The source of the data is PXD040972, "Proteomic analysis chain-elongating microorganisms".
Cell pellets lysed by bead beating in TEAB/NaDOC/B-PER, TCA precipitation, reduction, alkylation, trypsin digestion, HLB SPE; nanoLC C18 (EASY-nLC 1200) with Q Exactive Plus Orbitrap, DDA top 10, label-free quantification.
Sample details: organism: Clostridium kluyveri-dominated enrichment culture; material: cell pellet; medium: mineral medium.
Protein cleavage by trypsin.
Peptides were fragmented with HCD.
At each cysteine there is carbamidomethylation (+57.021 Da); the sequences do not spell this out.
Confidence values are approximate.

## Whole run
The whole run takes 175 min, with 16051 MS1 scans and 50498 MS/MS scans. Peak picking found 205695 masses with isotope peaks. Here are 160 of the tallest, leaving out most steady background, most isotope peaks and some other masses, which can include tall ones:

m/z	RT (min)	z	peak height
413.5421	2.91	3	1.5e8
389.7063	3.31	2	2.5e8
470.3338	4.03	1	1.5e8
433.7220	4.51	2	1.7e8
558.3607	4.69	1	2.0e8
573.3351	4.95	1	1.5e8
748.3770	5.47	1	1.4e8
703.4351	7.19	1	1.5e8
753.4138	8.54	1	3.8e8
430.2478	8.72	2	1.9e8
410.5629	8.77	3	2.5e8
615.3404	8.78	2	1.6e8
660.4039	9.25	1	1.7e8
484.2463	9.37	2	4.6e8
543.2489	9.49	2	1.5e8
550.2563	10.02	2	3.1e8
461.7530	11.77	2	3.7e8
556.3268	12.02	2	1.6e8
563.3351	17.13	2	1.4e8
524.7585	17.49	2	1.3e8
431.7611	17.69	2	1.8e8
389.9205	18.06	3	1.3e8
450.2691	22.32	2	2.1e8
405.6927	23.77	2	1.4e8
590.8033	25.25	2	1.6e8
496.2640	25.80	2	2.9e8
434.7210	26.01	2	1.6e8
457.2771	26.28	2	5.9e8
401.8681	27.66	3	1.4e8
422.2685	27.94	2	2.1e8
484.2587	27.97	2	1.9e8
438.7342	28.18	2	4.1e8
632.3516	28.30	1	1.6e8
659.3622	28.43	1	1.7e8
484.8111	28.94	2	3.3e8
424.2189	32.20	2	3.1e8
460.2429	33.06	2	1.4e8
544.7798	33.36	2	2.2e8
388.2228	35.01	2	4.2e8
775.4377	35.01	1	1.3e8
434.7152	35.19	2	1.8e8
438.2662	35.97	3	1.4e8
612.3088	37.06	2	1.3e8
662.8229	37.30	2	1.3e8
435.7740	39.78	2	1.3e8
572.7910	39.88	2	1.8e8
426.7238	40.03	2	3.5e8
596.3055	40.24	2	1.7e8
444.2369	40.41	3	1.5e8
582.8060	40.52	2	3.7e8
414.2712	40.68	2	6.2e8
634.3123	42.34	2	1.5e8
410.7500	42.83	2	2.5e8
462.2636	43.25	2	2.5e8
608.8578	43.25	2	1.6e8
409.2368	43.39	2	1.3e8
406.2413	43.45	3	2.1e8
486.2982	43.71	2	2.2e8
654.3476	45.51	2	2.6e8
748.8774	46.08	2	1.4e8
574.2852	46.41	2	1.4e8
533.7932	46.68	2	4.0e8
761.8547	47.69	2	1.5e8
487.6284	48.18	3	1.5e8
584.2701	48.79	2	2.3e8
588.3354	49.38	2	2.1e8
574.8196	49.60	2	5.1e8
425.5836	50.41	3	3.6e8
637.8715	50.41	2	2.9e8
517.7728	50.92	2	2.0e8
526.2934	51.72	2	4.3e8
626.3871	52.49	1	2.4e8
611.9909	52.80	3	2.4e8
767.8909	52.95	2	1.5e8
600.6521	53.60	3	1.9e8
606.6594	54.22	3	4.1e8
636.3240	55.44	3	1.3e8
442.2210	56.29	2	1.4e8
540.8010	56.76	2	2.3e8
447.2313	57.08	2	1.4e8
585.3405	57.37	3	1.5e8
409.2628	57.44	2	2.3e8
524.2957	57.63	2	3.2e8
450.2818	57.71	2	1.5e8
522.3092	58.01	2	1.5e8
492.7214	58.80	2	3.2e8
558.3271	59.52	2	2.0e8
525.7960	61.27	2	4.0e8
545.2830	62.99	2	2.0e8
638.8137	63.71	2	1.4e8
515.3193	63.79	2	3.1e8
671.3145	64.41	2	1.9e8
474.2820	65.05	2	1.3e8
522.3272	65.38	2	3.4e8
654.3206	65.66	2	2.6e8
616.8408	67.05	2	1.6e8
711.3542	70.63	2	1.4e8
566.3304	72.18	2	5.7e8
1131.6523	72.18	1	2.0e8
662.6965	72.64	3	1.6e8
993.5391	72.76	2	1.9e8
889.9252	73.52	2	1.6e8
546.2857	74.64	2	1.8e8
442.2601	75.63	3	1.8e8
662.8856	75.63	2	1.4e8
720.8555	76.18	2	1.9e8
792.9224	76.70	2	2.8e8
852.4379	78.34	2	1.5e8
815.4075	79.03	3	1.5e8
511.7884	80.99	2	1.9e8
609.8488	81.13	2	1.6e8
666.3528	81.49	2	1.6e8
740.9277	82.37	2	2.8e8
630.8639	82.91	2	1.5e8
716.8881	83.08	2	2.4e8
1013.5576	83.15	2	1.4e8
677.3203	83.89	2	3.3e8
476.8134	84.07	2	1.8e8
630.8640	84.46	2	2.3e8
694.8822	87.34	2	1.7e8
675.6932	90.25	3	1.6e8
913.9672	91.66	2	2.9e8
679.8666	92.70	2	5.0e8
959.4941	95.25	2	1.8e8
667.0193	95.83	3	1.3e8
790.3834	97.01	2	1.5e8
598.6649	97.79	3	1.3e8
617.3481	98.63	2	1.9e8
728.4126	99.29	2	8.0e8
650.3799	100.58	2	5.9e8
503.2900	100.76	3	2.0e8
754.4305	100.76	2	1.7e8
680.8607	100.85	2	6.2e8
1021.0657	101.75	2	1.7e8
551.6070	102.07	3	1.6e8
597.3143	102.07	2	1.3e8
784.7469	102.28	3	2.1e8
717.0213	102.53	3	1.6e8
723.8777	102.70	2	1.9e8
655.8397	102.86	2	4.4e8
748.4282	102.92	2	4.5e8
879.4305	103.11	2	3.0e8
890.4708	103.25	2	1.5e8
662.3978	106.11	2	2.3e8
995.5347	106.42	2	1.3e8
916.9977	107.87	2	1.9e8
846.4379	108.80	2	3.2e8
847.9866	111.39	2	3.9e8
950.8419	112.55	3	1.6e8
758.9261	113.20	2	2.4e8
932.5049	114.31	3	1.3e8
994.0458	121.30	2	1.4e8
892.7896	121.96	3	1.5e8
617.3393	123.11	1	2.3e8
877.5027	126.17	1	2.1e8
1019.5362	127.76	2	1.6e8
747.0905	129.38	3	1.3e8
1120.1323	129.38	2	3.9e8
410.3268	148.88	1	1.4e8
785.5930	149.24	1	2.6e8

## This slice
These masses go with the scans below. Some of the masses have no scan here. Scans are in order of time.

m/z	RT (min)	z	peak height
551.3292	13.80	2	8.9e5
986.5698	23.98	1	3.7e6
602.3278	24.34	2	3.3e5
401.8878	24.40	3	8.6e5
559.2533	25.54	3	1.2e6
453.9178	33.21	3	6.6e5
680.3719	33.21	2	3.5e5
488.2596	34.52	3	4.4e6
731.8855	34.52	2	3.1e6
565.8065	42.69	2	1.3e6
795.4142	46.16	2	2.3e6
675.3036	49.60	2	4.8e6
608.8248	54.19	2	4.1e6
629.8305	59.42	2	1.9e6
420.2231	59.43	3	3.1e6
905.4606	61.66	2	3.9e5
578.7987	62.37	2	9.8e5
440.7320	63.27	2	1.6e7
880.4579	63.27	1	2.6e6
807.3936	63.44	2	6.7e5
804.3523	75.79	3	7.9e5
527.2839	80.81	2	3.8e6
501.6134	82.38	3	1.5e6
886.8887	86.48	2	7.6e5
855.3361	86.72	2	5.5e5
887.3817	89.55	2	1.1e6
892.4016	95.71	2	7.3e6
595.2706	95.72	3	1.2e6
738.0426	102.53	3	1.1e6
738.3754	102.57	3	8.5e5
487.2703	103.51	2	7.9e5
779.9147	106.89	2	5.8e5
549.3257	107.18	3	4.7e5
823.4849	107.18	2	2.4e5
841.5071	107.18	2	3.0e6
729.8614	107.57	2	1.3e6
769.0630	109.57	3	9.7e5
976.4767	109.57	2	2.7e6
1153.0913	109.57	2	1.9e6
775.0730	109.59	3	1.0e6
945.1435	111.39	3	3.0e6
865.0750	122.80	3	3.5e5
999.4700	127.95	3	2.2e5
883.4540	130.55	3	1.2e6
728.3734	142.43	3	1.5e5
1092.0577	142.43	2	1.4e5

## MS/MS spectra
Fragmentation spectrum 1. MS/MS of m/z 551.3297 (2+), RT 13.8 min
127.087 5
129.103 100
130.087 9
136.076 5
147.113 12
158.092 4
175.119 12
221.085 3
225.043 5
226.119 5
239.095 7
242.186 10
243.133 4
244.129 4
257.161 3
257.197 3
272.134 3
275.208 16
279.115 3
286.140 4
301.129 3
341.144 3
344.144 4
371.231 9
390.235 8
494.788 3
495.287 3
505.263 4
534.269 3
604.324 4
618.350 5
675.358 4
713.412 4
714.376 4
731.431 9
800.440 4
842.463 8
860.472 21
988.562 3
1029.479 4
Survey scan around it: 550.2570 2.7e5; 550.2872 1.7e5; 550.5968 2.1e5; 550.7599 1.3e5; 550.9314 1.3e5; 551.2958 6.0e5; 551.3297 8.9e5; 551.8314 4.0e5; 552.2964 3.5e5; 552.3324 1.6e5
Labelled peaks:
129.103 y1-H2O
130.087 y1-NH3
147.113 y1
242.186 b2
244.129 y4-H2O++
257.197 y2-H2O
275.208 y2
344.144 LDD internal
371.231 b3
390.235 y3
494.788 y8++
495.287 y8++ 13C
505.263 y4
618.350 y5
731.431 y6
842.463 y7-H2O
860.472 y7
988.562 y8
Candidate sequences:
* LKELLDDKK 0.99

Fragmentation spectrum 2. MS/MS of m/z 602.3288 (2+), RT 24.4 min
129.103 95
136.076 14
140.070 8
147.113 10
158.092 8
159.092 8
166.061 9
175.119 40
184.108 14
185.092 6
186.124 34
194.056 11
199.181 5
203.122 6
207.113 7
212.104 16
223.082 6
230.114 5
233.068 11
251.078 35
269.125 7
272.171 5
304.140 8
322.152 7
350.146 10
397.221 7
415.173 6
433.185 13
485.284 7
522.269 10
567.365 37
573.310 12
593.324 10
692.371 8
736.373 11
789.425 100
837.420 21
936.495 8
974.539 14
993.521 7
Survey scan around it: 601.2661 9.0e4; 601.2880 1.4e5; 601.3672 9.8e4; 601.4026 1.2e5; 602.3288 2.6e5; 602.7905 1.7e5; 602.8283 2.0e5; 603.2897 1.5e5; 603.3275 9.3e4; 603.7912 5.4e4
Labelled peaks:
158.092 y1-NH3
175.119 y1
212.104 b2-H2O
230.114 b2
269.125 b3-H2O
397.221 b4-H2O
522.269 y4
593.324 prec-H2O++
692.371 y6
789.425 y7
974.539 y9
Candidate sequences:
* QTGKPGIFAER 0.99

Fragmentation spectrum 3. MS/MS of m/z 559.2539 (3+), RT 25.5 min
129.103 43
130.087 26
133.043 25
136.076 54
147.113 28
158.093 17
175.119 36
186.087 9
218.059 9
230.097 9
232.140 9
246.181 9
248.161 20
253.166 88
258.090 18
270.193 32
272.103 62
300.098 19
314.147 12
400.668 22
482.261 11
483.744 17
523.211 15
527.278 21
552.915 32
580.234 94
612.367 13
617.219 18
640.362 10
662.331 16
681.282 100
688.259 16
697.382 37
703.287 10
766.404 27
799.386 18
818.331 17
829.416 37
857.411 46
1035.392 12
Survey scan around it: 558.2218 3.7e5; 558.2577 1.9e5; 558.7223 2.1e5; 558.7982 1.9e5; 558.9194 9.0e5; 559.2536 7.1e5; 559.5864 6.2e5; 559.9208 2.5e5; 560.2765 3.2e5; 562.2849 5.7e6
Labelled peaks:
133.043 imm C(cam)
158.093 y1-NH3
175.119 y1
218.059 GC internal
230.097 PC-CO internal
232.140 y2
253.166 b2-NH3
258.090 PC internal
270.193 b2
400.668 y7-H2O++
523.211 y4
527.278 b4
552.915 prec-H2O+++
580.234 y5
612.367 a5
640.362 b5
681.282 y6
697.382 b6
703.287 y12++
829.416 a7
857.411 b7
1035.392 y9
Candidate sequences:
* IRPCIGCHTGCMGR picked at isotope +1 0.99

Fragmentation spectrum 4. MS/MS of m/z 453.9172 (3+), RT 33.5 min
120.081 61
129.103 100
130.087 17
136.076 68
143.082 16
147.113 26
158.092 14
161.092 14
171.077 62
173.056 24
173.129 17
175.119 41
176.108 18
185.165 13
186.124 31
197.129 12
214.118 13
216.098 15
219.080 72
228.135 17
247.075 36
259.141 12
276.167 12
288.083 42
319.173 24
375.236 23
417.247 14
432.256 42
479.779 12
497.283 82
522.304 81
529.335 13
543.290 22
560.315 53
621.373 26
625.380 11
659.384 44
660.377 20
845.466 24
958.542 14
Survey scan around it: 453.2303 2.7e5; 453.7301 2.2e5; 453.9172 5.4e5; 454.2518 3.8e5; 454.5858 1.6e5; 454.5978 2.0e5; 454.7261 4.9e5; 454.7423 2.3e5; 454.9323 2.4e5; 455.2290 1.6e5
Labelled peaks:
136.076 imm Y
158.092 y1-NH3
161.092 a2
171.077 b2-H2O
175.119 y1
479.779 y8++
497.283 y4
625.380 y5
845.466 y7
958.542 y8
Candidate sequences:
* STNVLGYKPQPR 0.90

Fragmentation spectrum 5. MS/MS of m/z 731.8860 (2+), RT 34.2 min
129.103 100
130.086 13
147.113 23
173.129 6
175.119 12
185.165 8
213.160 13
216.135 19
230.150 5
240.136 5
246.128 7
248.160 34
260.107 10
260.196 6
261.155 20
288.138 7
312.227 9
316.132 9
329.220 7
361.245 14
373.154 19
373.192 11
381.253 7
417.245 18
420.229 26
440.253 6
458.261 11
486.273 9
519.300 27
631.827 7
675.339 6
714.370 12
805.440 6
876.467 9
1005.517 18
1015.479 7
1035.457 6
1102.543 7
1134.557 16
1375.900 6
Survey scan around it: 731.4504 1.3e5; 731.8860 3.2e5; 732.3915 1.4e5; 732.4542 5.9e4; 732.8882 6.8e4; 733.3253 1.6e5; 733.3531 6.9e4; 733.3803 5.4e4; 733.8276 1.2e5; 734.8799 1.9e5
Labelled peaks:
129.103 y1-H2O
130.086 y1-NH3
147.113 y1
173.129 a2
230.150 y2-H2O
248.160 y2
329.220 b3
361.245 y3
440.253 b4-H2O
458.261 b4
631.827 y11++
675.339 y12++
805.440 y7
876.467 y8
1005.517 y9
1102.543 b10
1134.557 y10
Candidate sequences:
* LSKEEAEDTVITK 0.99

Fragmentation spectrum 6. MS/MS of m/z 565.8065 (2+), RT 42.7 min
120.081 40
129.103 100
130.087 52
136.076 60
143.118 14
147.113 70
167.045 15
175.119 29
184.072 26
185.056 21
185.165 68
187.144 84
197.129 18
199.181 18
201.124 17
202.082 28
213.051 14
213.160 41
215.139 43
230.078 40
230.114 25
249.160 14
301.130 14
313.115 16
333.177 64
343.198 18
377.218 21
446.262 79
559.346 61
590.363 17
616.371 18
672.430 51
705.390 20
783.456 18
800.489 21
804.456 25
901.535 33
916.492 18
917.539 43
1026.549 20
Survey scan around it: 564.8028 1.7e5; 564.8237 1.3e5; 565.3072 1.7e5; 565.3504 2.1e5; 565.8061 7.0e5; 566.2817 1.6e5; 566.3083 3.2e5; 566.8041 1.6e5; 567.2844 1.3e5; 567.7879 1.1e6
Labelled peaks:
129.103 y1-H2O
130.087 y1-NH3
147.113 y1
202.082 a2
213.051 b2-NH3
230.078 b2
313.115 b3-H2O
333.177 y3
343.198 TQI internal
446.262 y4
559.346 y5
672.430 y6
783.456 y7-NH3
800.489 y7
901.535 y8
Candidate sequences:
* NDTQIILGEK 0.99

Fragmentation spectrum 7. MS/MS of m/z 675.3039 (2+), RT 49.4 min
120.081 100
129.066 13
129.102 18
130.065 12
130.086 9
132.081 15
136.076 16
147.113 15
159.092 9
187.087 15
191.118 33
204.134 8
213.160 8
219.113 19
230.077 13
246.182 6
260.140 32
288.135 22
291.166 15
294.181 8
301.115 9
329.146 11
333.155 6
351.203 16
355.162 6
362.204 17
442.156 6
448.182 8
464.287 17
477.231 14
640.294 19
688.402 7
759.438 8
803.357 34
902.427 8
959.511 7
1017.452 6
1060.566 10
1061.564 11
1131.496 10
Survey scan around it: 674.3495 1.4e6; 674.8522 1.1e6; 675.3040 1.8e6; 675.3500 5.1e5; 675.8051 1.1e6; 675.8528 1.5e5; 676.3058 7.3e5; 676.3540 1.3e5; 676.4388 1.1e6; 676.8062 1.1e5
Labelled peaks:
120.081 imm F
129.102 y1-H2O
130.086 y1-NH3
136.076 imm Y
147.113 y1
191.118 a2
204.134 y2
219.113 b2
230.077 ND internal
291.166 y3
301.115 AND internal
329.146 NDV internal
333.155 b3
362.204 y4
448.182 b4
477.231 y5
640.294 y6
803.357 y7
902.427 y8
1017.452 y9
1131.496 y10
Candidate sequences:
* FANDVYYDASGK 0.99
Probably mixed in: TWTAEAGTNAVVK/2 at m/z 674.35, with y2 246.182, b2 288.135, y7 688.402, y8 759.438, y10 959.511, y11 1060.566

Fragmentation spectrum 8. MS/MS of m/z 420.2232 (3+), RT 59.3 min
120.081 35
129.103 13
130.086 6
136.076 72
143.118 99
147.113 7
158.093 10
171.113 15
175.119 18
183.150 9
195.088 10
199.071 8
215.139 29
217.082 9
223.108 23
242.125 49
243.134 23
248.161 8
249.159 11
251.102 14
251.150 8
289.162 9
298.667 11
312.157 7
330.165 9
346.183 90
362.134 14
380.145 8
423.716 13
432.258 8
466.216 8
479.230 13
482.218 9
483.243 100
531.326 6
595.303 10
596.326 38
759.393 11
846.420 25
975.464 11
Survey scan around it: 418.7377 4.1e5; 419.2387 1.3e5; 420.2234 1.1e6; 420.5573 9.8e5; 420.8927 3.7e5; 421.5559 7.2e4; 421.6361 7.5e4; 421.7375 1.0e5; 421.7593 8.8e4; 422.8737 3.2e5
Labelled peaks:
136.076 imm Y
143.118 a2
158.093 y1-NH3
171.113 b2
175.119 y1
195.088 HG internal
199.071 ES-H2O internal
215.139 IE-CO internal
217.082 ES internal
223.108 SY-CO internal
242.125 y5++
243.134 IE internal
251.102 SY internal
251.150 IH internal
289.162 y3
298.667 y6++
312.157 IES-H2O internal
330.165 IES internal
346.183 y4
362.134 ESY-H2O internal
380.145 ESY internal
423.716 y8++
466.216 y5-NH3
479.230 y9-H2O++
483.243 y5
596.326 y6
759.393 y7
846.420 y8
975.464 y9
Candidate sequences:
* GLIESYIHGGGR 0.99

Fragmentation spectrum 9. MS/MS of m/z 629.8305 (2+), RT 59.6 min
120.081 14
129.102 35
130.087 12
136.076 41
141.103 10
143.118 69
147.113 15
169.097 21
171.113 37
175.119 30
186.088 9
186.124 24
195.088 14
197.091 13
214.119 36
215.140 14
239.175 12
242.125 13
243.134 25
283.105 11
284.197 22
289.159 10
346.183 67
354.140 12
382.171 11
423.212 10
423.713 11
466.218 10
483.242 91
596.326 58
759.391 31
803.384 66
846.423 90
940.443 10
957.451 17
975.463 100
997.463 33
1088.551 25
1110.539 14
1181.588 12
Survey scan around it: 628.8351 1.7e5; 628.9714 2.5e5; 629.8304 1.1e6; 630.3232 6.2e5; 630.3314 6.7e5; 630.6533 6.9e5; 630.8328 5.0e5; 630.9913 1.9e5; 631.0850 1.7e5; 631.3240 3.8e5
The same neutral mass as scan 8, in a different charge state and at about the same time. Shared peaks include scan 8's y3, y4, y5, y6, y7, y8, y8++ and y9.
Labelled peaks:
136.076 imm Y
143.118 a2
171.113 b2
175.119 y1
195.088 HG internal
215.140 IE-CO internal
243.134 IE internal
284.197 b3
289.159 y3
346.183 y4
423.713 y8++
466.218 y5-NH3
483.242 y5
596.326 y6
759.391 y7
846.423 y8
957.451 y9-H2O
975.463 y9
1088.551 y10
Candidate sequences:
* GLIESYIHGGGR 0.99

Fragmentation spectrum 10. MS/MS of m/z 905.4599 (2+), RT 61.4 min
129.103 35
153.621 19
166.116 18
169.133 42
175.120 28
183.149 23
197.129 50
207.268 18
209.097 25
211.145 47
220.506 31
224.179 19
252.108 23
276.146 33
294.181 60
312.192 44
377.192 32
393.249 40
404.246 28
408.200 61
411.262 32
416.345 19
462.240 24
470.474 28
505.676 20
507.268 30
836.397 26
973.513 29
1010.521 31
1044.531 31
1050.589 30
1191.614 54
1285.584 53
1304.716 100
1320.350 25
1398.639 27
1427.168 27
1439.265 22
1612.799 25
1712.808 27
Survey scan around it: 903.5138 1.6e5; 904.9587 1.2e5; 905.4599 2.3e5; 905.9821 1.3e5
Labelled peaks:
129.103 y1-H2O
169.133 a2
197.129 b2
294.181 PLT-H2O internal
312.192 PLT internal
393.249 b4-H2O
404.246 y4
411.262 b4
1010.521 y9
1285.584 y11
1398.639 y12
1612.799 y14
Candidate sequences:
* VPLTICDYDAEKGTVK picked at isotope +1 0.85
* something unlisted 0.15

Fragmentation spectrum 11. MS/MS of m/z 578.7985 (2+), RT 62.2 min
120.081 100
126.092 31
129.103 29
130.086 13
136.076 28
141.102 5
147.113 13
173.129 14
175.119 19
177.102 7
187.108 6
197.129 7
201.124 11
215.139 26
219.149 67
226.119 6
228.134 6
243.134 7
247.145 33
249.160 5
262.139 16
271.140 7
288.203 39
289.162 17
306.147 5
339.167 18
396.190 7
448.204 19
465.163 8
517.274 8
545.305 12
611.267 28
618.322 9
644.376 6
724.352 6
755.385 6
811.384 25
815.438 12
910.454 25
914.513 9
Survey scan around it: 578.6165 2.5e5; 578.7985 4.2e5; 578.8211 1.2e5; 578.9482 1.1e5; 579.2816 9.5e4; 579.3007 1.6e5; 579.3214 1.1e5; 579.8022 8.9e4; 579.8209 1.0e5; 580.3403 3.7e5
Labelled peaks:
120.081 imm F
129.103 y1-H2O
130.086 y1-NH3
136.076 imm Y
147.113 y1
173.129 SI-CO internal
187.108 VS internal
201.124 SI internal
219.149 a2
247.145 b2
262.139 y2
448.204 y4
465.163 YGED internal
611.267 y5
724.352 y6
811.384 y7
910.454 y8
Candidate sequences:
* VFVSIYGEDK 0.99

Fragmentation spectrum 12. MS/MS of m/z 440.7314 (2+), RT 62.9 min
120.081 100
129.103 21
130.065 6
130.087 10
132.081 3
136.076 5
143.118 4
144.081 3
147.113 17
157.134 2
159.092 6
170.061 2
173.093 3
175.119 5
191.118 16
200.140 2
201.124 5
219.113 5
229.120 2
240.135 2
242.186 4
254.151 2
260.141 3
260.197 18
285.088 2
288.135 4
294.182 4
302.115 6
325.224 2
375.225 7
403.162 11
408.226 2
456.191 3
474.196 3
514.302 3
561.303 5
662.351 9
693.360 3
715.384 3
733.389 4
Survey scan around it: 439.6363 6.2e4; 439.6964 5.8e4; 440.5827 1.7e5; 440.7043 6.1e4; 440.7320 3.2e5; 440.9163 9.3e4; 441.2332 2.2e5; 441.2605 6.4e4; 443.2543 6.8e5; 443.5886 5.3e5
Labelled peaks:
120.081 imm F
129.103 y1-H2O
130.087 y1-NH3
147.113 y1
159.092 imm W
173.093 AT internal
191.118 a2
201.124 DL-CO internal
219.113 b2
229.120 DL internal
242.186 y2-H2O
260.141 TW-CO internal
260.197 y2
288.135 TW internal
302.115 WD internal
375.225 y3
403.162 TWD internal
474.196 ATWD internal
561.303 y4
662.351 y5
715.384 y6-H2O
733.389 y6
Candidate sequences:
* FATWDLK 0.99

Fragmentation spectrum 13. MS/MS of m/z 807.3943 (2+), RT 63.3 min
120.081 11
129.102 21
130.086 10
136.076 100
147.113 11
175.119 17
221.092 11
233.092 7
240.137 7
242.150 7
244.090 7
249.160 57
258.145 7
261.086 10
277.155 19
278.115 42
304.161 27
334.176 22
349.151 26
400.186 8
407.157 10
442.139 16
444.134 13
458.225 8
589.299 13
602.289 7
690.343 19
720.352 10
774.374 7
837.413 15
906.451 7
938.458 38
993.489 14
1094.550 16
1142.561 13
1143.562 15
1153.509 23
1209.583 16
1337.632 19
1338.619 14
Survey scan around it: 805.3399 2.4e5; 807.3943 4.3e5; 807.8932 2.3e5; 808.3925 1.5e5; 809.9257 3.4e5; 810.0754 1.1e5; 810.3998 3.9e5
Labelled peaks:
120.081 imm F
129.102 y1-H2O
130.086 y1-NH3
136.076 imm Y
147.113 y1
221.092 YG internal
249.160 a2
258.145 y2-H2O
277.155 b2
334.176 b3
407.157 YGAD internal
458.225 y4-NH3
589.299 y5
690.343 y6
837.413 y7
938.458 y8
1094.550 y10
1209.583 y11
1337.632 y13
1338.619 b13
Candidate sequences:
* IYGADGVTFTNQAEK 0.99

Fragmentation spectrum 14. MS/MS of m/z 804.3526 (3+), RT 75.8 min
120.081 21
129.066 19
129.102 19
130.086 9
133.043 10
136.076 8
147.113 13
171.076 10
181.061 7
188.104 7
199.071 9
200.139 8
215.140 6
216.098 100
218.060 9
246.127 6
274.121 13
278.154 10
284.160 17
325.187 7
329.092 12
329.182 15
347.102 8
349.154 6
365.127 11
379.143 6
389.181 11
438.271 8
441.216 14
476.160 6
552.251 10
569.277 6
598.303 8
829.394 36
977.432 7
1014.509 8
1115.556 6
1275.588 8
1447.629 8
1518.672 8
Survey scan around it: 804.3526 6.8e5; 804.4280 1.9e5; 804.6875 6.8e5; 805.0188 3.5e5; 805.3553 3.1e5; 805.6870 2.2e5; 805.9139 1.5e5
Labelled peaks:
120.081 imm F
129.066 AG internal
129.102 y1-H2O
130.086 y1-NH3
133.043 imm C(cam)
136.076 imm Y
147.113 y1
188.104 a2
199.071 b2-NH3
216.098 b2
218.060 GC internal
278.154 y2
329.092 EGC-H2O internal
329.182 b3
347.102 EGC internal
365.127 GCF internal
379.143 CFA internal
389.181 PYQ internal
441.216 y3
552.251 y4-NH3
569.277 y4
829.394 y6
1014.509 y8
1115.556 y9
1275.588 y10
1447.629 y12
1518.672 y13
Candidate sequences:
* TNIEGCFAAGDCTGKPYQYMK 0.99

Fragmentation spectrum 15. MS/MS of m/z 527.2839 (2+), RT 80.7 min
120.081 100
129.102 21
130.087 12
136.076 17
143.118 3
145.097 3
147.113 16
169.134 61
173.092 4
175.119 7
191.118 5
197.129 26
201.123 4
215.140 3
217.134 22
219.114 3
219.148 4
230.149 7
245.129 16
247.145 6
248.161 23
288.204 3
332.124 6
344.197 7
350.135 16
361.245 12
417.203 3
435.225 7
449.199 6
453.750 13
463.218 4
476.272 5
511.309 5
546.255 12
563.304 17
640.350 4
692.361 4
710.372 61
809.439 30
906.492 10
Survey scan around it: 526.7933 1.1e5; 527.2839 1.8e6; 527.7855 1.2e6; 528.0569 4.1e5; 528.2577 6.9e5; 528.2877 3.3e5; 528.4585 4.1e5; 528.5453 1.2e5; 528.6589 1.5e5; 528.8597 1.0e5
Labelled peaks:
120.081 imm F
129.102 y1-H2O
130.087 y1-NH3
147.113 y1
169.134 PV-CO internal
197.129 PV internal
215.140 IT internal
217.134 a2
219.148 VF-CO internal
230.149 y2-H2O
245.129 b2
247.145 VF internal
248.161 y2
332.124 FSD-H2O internal
344.197 b3
350.135 FSD internal
361.245 y3
453.750 y8++
463.218 FSDI internal
476.272 y4
546.255 PVFSD internal
563.304 y5
692.361 y6-H2O
710.372 y6
809.439 y7
906.492 y8
Candidate sequences:
* FPVFSDITK 0.99

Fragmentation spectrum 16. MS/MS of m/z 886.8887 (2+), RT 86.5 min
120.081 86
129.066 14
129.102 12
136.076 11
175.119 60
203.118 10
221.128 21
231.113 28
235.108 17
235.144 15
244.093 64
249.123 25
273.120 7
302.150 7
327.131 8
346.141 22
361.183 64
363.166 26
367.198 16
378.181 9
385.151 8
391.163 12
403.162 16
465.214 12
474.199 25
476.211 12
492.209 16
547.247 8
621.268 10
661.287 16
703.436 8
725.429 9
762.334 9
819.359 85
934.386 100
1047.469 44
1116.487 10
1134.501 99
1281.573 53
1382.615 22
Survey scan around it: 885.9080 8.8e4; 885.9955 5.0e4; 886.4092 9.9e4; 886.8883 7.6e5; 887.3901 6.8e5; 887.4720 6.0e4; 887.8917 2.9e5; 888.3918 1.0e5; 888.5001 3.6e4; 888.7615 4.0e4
Labelled peaks:
120.081 imm F
129.066 b2
175.119 y1
221.128 FT-CO internal
231.113 FT-H2O internal
235.108 FS internal
244.093 b3
249.123 FT internal
273.120 y2-NH3
361.183 y3
363.166 a4
391.163 b4
474.199 b5-H2O
476.211 y4
492.209 b5
547.247 y5
621.268 b6-H2O
661.287 y6
762.334 y7
819.359 y8
934.386 y9
1047.469 y10
1116.487 y11-H2O
1134.501 y11
1281.573 y12
1382.615 y13
Candidate sequences:
* AGDFTFSIDGTNADADR 0.99

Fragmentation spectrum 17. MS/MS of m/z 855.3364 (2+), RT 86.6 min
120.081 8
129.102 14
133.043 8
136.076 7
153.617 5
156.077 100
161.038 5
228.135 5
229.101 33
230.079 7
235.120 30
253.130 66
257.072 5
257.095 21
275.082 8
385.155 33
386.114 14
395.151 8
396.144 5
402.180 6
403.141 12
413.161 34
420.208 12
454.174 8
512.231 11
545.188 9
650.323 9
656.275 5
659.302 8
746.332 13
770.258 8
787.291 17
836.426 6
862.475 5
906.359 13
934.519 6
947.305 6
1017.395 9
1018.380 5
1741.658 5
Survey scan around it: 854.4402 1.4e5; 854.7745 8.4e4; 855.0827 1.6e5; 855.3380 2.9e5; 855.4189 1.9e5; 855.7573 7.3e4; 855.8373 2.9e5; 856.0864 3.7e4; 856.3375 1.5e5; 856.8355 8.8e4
Labelled peaks:
120.081 imm F
133.043 a1
156.077 y1
235.120 y2-H2O
253.130 y2
275.082 CN internal
385.155 b3-NH3
395.151 y3-H2O
402.180 b3
403.141 QCN internal
413.161 y3
512.231 y4
545.188 b4-NH3
659.302 y5
746.332 y6
787.291 b6-NH3
906.359 y7
947.305 b7-NH3
1017.395 y8-NH3
Candidate sequences:
* CIQCNQCSFVCPH 0.99

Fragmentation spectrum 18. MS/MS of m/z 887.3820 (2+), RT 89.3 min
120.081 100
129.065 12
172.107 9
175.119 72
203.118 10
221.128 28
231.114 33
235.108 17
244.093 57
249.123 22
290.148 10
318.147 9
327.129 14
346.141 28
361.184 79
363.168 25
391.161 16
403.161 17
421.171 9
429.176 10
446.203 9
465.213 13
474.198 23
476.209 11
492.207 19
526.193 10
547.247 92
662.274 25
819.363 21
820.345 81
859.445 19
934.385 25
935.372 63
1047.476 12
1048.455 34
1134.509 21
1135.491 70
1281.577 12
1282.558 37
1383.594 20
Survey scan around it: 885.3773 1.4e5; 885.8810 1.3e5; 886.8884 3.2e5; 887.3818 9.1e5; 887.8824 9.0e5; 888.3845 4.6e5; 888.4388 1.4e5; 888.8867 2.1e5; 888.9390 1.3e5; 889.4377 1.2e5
Relative to scan 16, this peptide measures about 0.99 Da heavier. The peaks in common include that scan's b2, b3, b4, b5, y1, y3, y4 and y5. Shifted by that mass: scan 16's y6 to 662.274, y8 to 820.345, y9 to 935.372, y10 to 1048.455, y11 to 1135.491.
Labelled peaks:
120.081 imm F
129.065 b2
175.119 y1
221.128 FT-CO internal
231.114 FT-H2O internal
235.108 FS internal
244.093 b3
249.123 FT internal
290.148 y2
361.184 y3
363.168 a4
391.161 b4
421.171 GDFT internal
474.198 b5-H2O
476.209 y4
492.207 b5
547.247 y5
662.274 y6
820.345 y8
935.372 y9
1048.455 y10
1135.491 y11
1282.558 y12
1383.594 y13
Candidate sequences:
* AGDFTFSIDGTN[Deamidated]ADADR 0.99

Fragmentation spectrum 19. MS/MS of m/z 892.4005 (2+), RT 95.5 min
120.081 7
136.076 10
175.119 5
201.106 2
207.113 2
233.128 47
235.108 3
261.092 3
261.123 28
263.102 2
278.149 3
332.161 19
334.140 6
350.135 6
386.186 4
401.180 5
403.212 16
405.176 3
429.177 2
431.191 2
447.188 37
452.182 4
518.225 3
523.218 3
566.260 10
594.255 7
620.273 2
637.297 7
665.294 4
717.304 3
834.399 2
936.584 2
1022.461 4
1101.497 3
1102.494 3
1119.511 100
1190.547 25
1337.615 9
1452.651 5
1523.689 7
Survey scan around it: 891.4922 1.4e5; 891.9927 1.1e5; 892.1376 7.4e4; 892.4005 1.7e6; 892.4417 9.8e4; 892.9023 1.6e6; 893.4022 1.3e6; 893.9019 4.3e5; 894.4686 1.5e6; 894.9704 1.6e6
Labelled peaks:
120.081 imm F
136.076 imm Y
175.119 y1
207.113 YA-CO internal
233.128 a2
235.108 YA internal
261.123 b2
263.102 DF internal
332.161 b3
334.140 ADF internal
350.135 YAD internal
386.186 y3-NH3
403.212 y3
405.176 ADFA internal
429.177 b4-H2O
431.191 DFAP internal
447.188 b4
566.260 a5
594.255 b5
637.297 a6
665.294 b6
834.399 y7
1022.461 y9
1101.497 y10-H2O
1102.494 y10-NH3
1119.511 y10
1190.547 y11
1337.615 y12
1452.651 y13
1523.689 y14
Candidate sequences:
* PYADFAPMGGTCIPMR 0.99

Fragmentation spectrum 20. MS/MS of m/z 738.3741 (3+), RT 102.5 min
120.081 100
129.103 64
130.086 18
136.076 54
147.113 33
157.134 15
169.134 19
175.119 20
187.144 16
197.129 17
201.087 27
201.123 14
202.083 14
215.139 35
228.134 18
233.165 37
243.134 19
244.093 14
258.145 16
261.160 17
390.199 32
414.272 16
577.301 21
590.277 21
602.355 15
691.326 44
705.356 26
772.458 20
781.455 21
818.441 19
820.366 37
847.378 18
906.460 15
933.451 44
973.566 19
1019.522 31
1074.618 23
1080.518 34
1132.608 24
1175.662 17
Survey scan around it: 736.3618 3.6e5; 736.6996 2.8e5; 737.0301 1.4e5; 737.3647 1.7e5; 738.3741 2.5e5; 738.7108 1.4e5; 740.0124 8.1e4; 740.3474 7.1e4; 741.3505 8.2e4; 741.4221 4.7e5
Labelled peaks:
120.081 imm F
129.103 y1-H2O
130.086 y1-NH3
136.076 imm Y
147.113 y1
201.087 AE internal
201.123 IS internal
202.083 SN internal
215.139 LE-CO internal
228.134 VQ internal
233.165 IF-CO internal
243.134 LE internal
244.093 EN internal
258.145 b2
261.160 IF internal
390.199 y3
577.301 b5
590.277 y5
691.326 y6
705.356 b6
818.441 b7
820.366 y7
933.451 y8
1019.522 b9
1080.518 y9
1132.608 b10
Candidate sequences:
* KEGYVQISNIFLETAENEK picked at isotope +1 0.99

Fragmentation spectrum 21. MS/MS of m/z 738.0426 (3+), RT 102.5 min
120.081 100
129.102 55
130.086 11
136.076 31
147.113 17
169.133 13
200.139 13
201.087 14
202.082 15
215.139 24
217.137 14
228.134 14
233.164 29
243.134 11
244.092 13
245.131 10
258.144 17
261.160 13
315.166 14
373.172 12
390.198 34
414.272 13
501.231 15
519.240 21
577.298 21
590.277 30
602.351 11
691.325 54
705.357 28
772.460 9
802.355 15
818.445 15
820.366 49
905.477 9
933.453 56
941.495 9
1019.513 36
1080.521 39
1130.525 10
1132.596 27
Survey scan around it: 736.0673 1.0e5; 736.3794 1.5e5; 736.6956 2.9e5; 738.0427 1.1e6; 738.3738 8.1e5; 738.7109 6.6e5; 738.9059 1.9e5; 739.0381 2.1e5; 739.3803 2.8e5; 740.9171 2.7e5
Labelled peaks:
120.081 imm F
129.102 y1-H2O
130.086 y1-NH3
136.076 imm Y
147.113 y1
200.139 VQ-CO internal
201.087 AE internal
202.082 SN internal
215.139 LE-CO internal
228.134 VQ internal
233.164 IF-CO internal
243.134 LE internal
244.092 EN internal
258.144 b2
261.160 IF internal
315.166 b3
373.172 y3-NH3
390.198 y3
501.231 y4-H2O
519.240 y4
577.298 b5
590.277 y5
691.325 y6
705.357 b6
802.355 y7-H2O
818.445 b7
820.366 y7
905.477 b8
933.453 y8
1019.513 b9
1080.521 y9
1132.596 b10
Candidate sequences:
* KEGYVQISNIFLETAENEK 0.99

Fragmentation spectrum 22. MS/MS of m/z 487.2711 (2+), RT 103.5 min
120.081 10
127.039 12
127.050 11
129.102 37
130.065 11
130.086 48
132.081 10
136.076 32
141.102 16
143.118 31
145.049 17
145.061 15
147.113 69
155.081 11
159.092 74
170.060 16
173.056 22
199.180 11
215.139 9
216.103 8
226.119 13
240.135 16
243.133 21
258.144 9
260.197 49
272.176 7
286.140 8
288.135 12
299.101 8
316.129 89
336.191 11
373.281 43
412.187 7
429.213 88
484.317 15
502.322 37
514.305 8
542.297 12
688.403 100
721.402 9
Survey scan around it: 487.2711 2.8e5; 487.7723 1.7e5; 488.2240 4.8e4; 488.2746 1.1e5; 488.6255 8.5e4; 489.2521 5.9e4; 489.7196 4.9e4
Labelled peaks:
129.102 y1-H2O
130.086 y1-NH3
145.061 a2
147.113 y1
159.092 imm W
173.056 b2
215.139 EL-CO internal
243.133 EL internal
258.144 a3
260.197 y2
286.140 b3
288.135 WE-CO internal
316.129 WE internal
336.191 y5-NH3++
373.281 y3
429.213 LWE internal
484.317 y4-H2O
502.322 y4
542.297 LWEL internal
688.403 y5
Candidate sequences:
* DGLWELIK 0.95

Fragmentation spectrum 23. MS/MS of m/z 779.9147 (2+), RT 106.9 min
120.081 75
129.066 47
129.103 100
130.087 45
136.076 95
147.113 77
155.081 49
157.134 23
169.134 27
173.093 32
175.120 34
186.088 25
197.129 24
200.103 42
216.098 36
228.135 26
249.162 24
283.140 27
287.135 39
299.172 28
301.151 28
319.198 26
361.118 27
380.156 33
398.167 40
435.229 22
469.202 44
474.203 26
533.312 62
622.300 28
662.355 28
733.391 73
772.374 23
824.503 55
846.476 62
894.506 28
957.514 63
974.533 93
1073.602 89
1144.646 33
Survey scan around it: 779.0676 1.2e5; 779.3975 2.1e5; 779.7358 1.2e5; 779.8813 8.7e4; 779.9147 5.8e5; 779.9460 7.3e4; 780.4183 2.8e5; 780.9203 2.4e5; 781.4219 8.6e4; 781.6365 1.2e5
Labelled peaks:
129.066 b2
129.103 y1-H2O
130.087 y1-NH3
147.113 y1
155.081 AT-H2O internal
173.093 AT internal
186.088 NA internal
200.103 b3
216.098 TN internal
228.135 VQ internal
283.140 b4-H2O
287.135 ATN internal
299.172 AVQ internal
301.151 b4
361.118 AEC internal
398.167 b5-NH3
469.202 b6-NH3
474.203 IAEC internal
533.312 y4
662.355 y5
733.391 y6
846.476 y7
957.514 y8-NH3
974.533 y8
1073.602 y9
1144.646 y10
Candidate sequences:
* GAATNAVQIAECLIK 0.99

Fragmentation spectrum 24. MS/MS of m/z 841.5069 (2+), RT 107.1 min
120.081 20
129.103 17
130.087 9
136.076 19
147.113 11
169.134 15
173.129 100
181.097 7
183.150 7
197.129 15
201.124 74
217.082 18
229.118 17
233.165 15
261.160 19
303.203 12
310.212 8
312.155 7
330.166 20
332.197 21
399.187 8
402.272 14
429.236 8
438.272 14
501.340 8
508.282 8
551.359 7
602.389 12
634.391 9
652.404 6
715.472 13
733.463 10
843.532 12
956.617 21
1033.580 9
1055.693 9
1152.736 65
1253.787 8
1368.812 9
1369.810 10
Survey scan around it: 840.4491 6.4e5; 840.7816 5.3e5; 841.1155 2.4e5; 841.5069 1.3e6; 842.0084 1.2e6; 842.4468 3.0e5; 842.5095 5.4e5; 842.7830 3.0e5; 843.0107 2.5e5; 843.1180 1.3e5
Labelled peaks:
129.103 y1-H2O
130.087 y1-NH3
147.113 y1
169.134 PV-CO internal
173.129 a2
197.129 PV internal
201.124 b2
217.082 DT internal
229.118 ID internal
303.203 y3
310.212 PVL internal
312.155 IDT-H2O internal
330.166 IDT internal
402.272 y4
429.236 b4
438.272 PVLQ internal
501.340 y5
551.359 PVLQL internal
602.389 y6
652.404 PVLQLT internal
715.472 y7
843.532 y8
956.617 y9
1055.693 y10
1152.736 y11
1253.787 y12
1368.812 y13
1369.810 y13 13C
Candidate sequences:
* TVIDTPVLQLTVVGVK 0.99

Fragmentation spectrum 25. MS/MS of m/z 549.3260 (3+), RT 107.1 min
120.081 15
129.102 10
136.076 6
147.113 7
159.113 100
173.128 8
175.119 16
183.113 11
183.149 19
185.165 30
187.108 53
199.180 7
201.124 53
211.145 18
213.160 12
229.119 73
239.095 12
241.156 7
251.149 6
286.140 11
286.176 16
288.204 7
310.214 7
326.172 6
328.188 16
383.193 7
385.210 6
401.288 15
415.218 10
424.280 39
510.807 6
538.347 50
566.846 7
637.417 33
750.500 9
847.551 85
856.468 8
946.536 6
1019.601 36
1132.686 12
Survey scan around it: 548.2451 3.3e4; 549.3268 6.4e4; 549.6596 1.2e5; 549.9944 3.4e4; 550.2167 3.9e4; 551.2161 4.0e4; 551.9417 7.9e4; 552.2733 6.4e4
Labelled peaks:
159.113 a2
175.119 y1
183.149 PL-CO internal
185.165 VI-CO internal
187.108 b2
201.124 VE-CO internal
211.145 PL internal
213.160 VI internal
229.119 VE internal
251.149 HL internal
286.140 IGD internal
286.176 b3
288.204 y2
310.214 PLV internal
326.172 DPL internal
328.188 VVE internal
383.193 IGDP internal
385.210 VIGD internal
401.288 y3
415.218 b4
424.280 y7++
538.347 y4
566.846 y10++
637.417 y5
750.500 y6
847.551 y7
1019.601 y9
1132.686 y10
Candidate sequences:
* SVVEVIGDPLVHLIR 0.99

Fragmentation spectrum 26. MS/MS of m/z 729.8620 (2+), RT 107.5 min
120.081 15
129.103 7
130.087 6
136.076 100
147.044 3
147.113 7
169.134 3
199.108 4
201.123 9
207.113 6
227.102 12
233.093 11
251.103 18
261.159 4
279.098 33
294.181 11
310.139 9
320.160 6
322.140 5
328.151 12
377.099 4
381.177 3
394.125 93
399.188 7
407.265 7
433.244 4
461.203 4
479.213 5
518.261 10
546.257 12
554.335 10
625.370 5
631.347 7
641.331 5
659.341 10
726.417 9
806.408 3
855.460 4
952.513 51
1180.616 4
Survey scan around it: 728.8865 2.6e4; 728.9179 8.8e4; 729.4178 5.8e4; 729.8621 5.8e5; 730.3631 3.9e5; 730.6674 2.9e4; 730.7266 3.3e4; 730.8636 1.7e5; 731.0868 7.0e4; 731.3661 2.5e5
Labelled peaks:
120.081 imm F
129.103 y1-H2O
130.087 y1-NH3
136.076 imm Y
147.113 y1
199.108 PE-CO internal
227.102 PE internal
251.103 a2
261.159 FL internal
279.098 b2
294.181 y2
310.139 PET-H2O internal
320.160 TAF internal
328.151 PET internal
394.125 b3
399.188 PETA internal
407.265 y3
433.244 TAFL internal
546.257 PETAF internal
554.335 y4
625.370 y5
659.341 PETAFL internal
726.417 y6
855.460 y7
952.513 y8
1180.616 y10
Candidate sequences:
* YDDLPETAFLFK 0.99

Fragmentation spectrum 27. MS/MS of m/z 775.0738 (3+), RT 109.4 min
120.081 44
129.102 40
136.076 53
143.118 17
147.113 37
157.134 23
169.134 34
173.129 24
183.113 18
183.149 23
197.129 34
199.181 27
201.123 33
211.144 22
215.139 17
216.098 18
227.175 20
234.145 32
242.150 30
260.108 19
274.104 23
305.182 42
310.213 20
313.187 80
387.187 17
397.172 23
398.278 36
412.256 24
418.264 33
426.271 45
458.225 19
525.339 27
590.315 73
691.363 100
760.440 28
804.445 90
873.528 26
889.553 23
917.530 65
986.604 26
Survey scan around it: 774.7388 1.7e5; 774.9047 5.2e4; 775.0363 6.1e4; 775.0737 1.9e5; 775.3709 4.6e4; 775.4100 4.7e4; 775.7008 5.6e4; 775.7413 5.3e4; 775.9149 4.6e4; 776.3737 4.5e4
Labelled peaks:
129.102 y1-H2O
147.113 y1
197.129 IT-H2O internal
199.181 II-CO internal
201.123 y4-NH3++
215.139 IT internal
227.175 II internal
234.145 y2
242.150 AIG internal
260.108 VC internal
274.104 TGD internal
305.182 y3
313.187 b4
387.187 ITGD internal
398.278 a5
418.264 y4
426.271 b5
525.339 b6
590.315 y6
691.363 y7
804.445 y8
917.530 y9
Candidate sequences:
* AAIGIVCM[Oxidation]SPSETAIITGDIASK picked at isotope +2 0.90

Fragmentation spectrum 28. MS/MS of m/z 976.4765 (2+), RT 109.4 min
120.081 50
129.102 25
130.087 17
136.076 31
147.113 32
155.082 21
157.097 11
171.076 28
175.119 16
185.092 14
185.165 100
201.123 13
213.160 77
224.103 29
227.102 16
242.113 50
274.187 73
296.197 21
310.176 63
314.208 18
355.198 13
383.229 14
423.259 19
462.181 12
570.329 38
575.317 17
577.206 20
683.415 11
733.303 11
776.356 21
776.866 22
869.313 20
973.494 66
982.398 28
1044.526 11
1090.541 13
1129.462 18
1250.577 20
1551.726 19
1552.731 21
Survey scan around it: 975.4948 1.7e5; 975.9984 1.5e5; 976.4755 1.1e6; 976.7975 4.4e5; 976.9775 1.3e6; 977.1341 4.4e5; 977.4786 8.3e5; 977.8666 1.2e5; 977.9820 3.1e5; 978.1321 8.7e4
Labelled peaks:
120.081 imm F
129.102 y1-H2O
130.087 y1-NH3
136.076 imm Y
147.113 y1
155.082 PG internal
157.097 SP-CO internal
185.092 SP internal
185.165 a2
201.123 VT internal
213.160 b2
224.103 SPG-H2O internal
242.113 SPG internal
296.197 b3-H2O
310.176 y2
314.208 b3
383.229 b4-H2O
423.259 y3
462.181 PGFC internal
570.329 y4
577.206 PGFCD internal
683.415 y5
776.356 y12++
1090.541 y8
1250.577 y9
1551.726 y12
1552.731 y12 13C
Candidate sequences:
* IVTSPGFCDEYIFIYK 0.99

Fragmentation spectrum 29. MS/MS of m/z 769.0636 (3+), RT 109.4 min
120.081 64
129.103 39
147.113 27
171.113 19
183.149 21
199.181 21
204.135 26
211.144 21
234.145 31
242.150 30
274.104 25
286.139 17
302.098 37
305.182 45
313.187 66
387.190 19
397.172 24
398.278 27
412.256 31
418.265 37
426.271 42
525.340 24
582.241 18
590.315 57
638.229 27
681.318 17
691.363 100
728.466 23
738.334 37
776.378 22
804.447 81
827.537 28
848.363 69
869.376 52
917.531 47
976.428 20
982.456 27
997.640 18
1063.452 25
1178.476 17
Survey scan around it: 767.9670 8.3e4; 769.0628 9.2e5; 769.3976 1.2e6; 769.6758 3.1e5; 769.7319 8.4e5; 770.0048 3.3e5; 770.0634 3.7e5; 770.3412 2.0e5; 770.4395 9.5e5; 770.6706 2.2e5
Labelled peaks:
129.103 y1-H2O
147.113 y1
171.113 IG internal
234.145 y2
242.150 AIG internal
274.104 TGD internal
286.139 GDI internal
305.182 y3
313.187 b4
387.190 ITGD internal
398.278 a5
418.265 y4
426.271 b5
525.340 b6
590.315 y6
691.363 y7
804.447 y8
917.531 y9
Candidate sequences:
* AAIGIVCMSPSETAIITGDIASK 0.99

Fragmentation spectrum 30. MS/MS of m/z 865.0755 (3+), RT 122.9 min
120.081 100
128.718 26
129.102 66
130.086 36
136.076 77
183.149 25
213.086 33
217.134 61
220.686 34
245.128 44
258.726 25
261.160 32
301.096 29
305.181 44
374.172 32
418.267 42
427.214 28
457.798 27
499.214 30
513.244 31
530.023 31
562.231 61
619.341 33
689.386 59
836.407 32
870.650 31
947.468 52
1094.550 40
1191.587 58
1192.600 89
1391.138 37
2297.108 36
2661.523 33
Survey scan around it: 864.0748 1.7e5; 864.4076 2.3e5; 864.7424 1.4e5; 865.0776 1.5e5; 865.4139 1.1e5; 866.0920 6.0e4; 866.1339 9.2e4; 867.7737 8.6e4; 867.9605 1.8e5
Labelled peaks:
120.081 imm F
129.102 y1-H2O
130.086 y1-NH3
136.076 imm Y
305.181 y3
374.172 PFE internal
418.267 y4
562.231 PWYD internal
689.386 y7
947.468 y9
1094.550 y10
1191.587 y11
1192.600 y11 13C
Candidate sequences:
* MVTTPWYDYEIPFEEAAEIGTK picked at isotope +3 0.90

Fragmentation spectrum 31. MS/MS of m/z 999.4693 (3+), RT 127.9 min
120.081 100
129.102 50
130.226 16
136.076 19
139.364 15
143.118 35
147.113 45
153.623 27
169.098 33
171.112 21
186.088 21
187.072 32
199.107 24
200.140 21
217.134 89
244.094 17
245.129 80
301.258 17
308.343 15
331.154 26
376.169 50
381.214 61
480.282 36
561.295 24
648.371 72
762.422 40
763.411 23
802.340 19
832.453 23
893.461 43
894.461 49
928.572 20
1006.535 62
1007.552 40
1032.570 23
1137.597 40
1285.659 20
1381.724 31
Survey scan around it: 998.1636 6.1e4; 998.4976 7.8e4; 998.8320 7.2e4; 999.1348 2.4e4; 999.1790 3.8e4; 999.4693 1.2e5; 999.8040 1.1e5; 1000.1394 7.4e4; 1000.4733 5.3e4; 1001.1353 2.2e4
Labelled peaks:
120.081 imm F
129.102 y1-H2O
136.076 imm Y
143.118 a2
147.113 y1
171.112 b2
200.140 y2-H2O
381.214 y3
480.282 y4
648.371 y6
762.422 y7
893.461 y8
894.461 y8 13C
1006.535 y9
Candidate sequences:
* GIVDPEATFSSCFGEPFM[Oxidation]LMNPAVYAK picked at isotope +2 0.85
* GIVDP[Oxidation]EATFSSCFGEPFMLMNPAVYAK picked at isotope +2 0.05
Positional isomers that this scan does not fully resolve.

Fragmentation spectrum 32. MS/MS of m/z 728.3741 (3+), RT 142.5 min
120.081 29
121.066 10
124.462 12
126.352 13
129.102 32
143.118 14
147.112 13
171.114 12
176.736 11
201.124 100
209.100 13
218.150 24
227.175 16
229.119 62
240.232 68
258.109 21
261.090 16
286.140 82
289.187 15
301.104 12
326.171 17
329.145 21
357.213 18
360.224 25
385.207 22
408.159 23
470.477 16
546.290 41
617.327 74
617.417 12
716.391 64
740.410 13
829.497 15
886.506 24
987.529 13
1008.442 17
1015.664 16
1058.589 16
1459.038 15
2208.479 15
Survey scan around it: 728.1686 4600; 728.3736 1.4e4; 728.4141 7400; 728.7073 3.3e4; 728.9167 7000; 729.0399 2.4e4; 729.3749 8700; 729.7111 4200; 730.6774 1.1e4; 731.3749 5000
Labelled peaks:
120.081 imm F
129.102 y1-H2O
143.118 LG-CO internal
147.112 y1
171.114 LG internal
201.124 a2
218.150 y2
229.119 b2
258.109 AAD internal
261.090 ME internal
286.140 b3
289.187 y3
329.145 AADA internal
357.213 a4
360.224 y4
385.207 b4
408.159 MEF internal
546.290 y6
617.327 y7
716.391 y8
886.506 y10
1008.442 b9-H2O
1058.589 y12
Candidate sequences:
* DLGVMEFFSVATGIVAADAAAK 0.99

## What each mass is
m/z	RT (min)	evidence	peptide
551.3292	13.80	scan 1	LKELLDDKK
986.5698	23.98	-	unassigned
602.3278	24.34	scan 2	QTGKPGIFAER
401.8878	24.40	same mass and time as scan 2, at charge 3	QTGKPGIFAER
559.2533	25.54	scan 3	IRPCIGCHTGCMGR picked at isotope +1
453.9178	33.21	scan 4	STNVLGYKPQPR
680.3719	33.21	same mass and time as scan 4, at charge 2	STNVLGYKPQPR
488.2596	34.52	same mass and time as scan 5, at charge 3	LSKEEAEDTVITK
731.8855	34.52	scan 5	LSKEEAEDTVITK
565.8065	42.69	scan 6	NDTQIILGEK
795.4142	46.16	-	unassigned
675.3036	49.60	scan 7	FANDVYYDASGK
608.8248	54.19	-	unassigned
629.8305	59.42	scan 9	GLIESYIHGGGR
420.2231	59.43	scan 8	GLIESYIHGGGR
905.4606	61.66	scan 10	VPLTICDYDAEKGTVK picked at isotope +1
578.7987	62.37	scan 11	VFVSIYGEDK
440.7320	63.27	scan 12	FATWDLK
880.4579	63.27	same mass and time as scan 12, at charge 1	FATWDLK
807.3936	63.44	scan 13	IYGADGVTFTNQAEK
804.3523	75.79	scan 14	TNIEGCFAAGDCTGKPYQYMK
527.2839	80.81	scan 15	FPVFSDITK
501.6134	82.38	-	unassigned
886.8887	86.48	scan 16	AGDFTFSIDGTNADADR
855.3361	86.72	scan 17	CIQCNQCSFVCPH
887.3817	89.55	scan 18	AGDFTFSIDGTN[Deamidated]ADADR
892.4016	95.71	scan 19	PYADFAPMGGTCIPMR
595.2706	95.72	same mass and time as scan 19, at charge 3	PYADFAPMGGTCIPMR
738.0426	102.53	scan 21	KEGYVQISNIFLETAENEK
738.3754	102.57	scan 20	KEGYVQISNIFLETAENEK picked at isotope +1
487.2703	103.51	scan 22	DGLWELIK
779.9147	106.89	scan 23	GAATNAVQIAECLIK
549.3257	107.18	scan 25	SVVEVIGDPLVHLIR
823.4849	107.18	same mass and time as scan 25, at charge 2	SVVEVIGDPLVHLIR
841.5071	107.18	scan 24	TVIDTPVLQLTVVGVK
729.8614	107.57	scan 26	YDDLPETAFLFK
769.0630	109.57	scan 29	AAIGIVCMSPSETAIITGDIASK
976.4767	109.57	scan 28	IVTSPGFCDEYIFIYK
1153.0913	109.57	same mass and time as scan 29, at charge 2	AAIGIVCMSPSETAIITGDIASK
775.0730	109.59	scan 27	AAIGIVCM[Oxidation]SPSETAIITGDIASK picked at isotope +2
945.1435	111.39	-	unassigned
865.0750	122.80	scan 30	MVTTPWYDYEIPFEEAAEIGTK picked at isotope +3
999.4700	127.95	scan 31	GIVDPEATFSSCFGEPFM[Oxidation]LMNPAVYAK picked at isotope +2 (site uncertain)
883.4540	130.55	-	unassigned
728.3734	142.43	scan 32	DLGVMEFFSVATGIVAADAAAK
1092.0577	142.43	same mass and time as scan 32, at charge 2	DLGVMEFFSVATGIVAADAAAK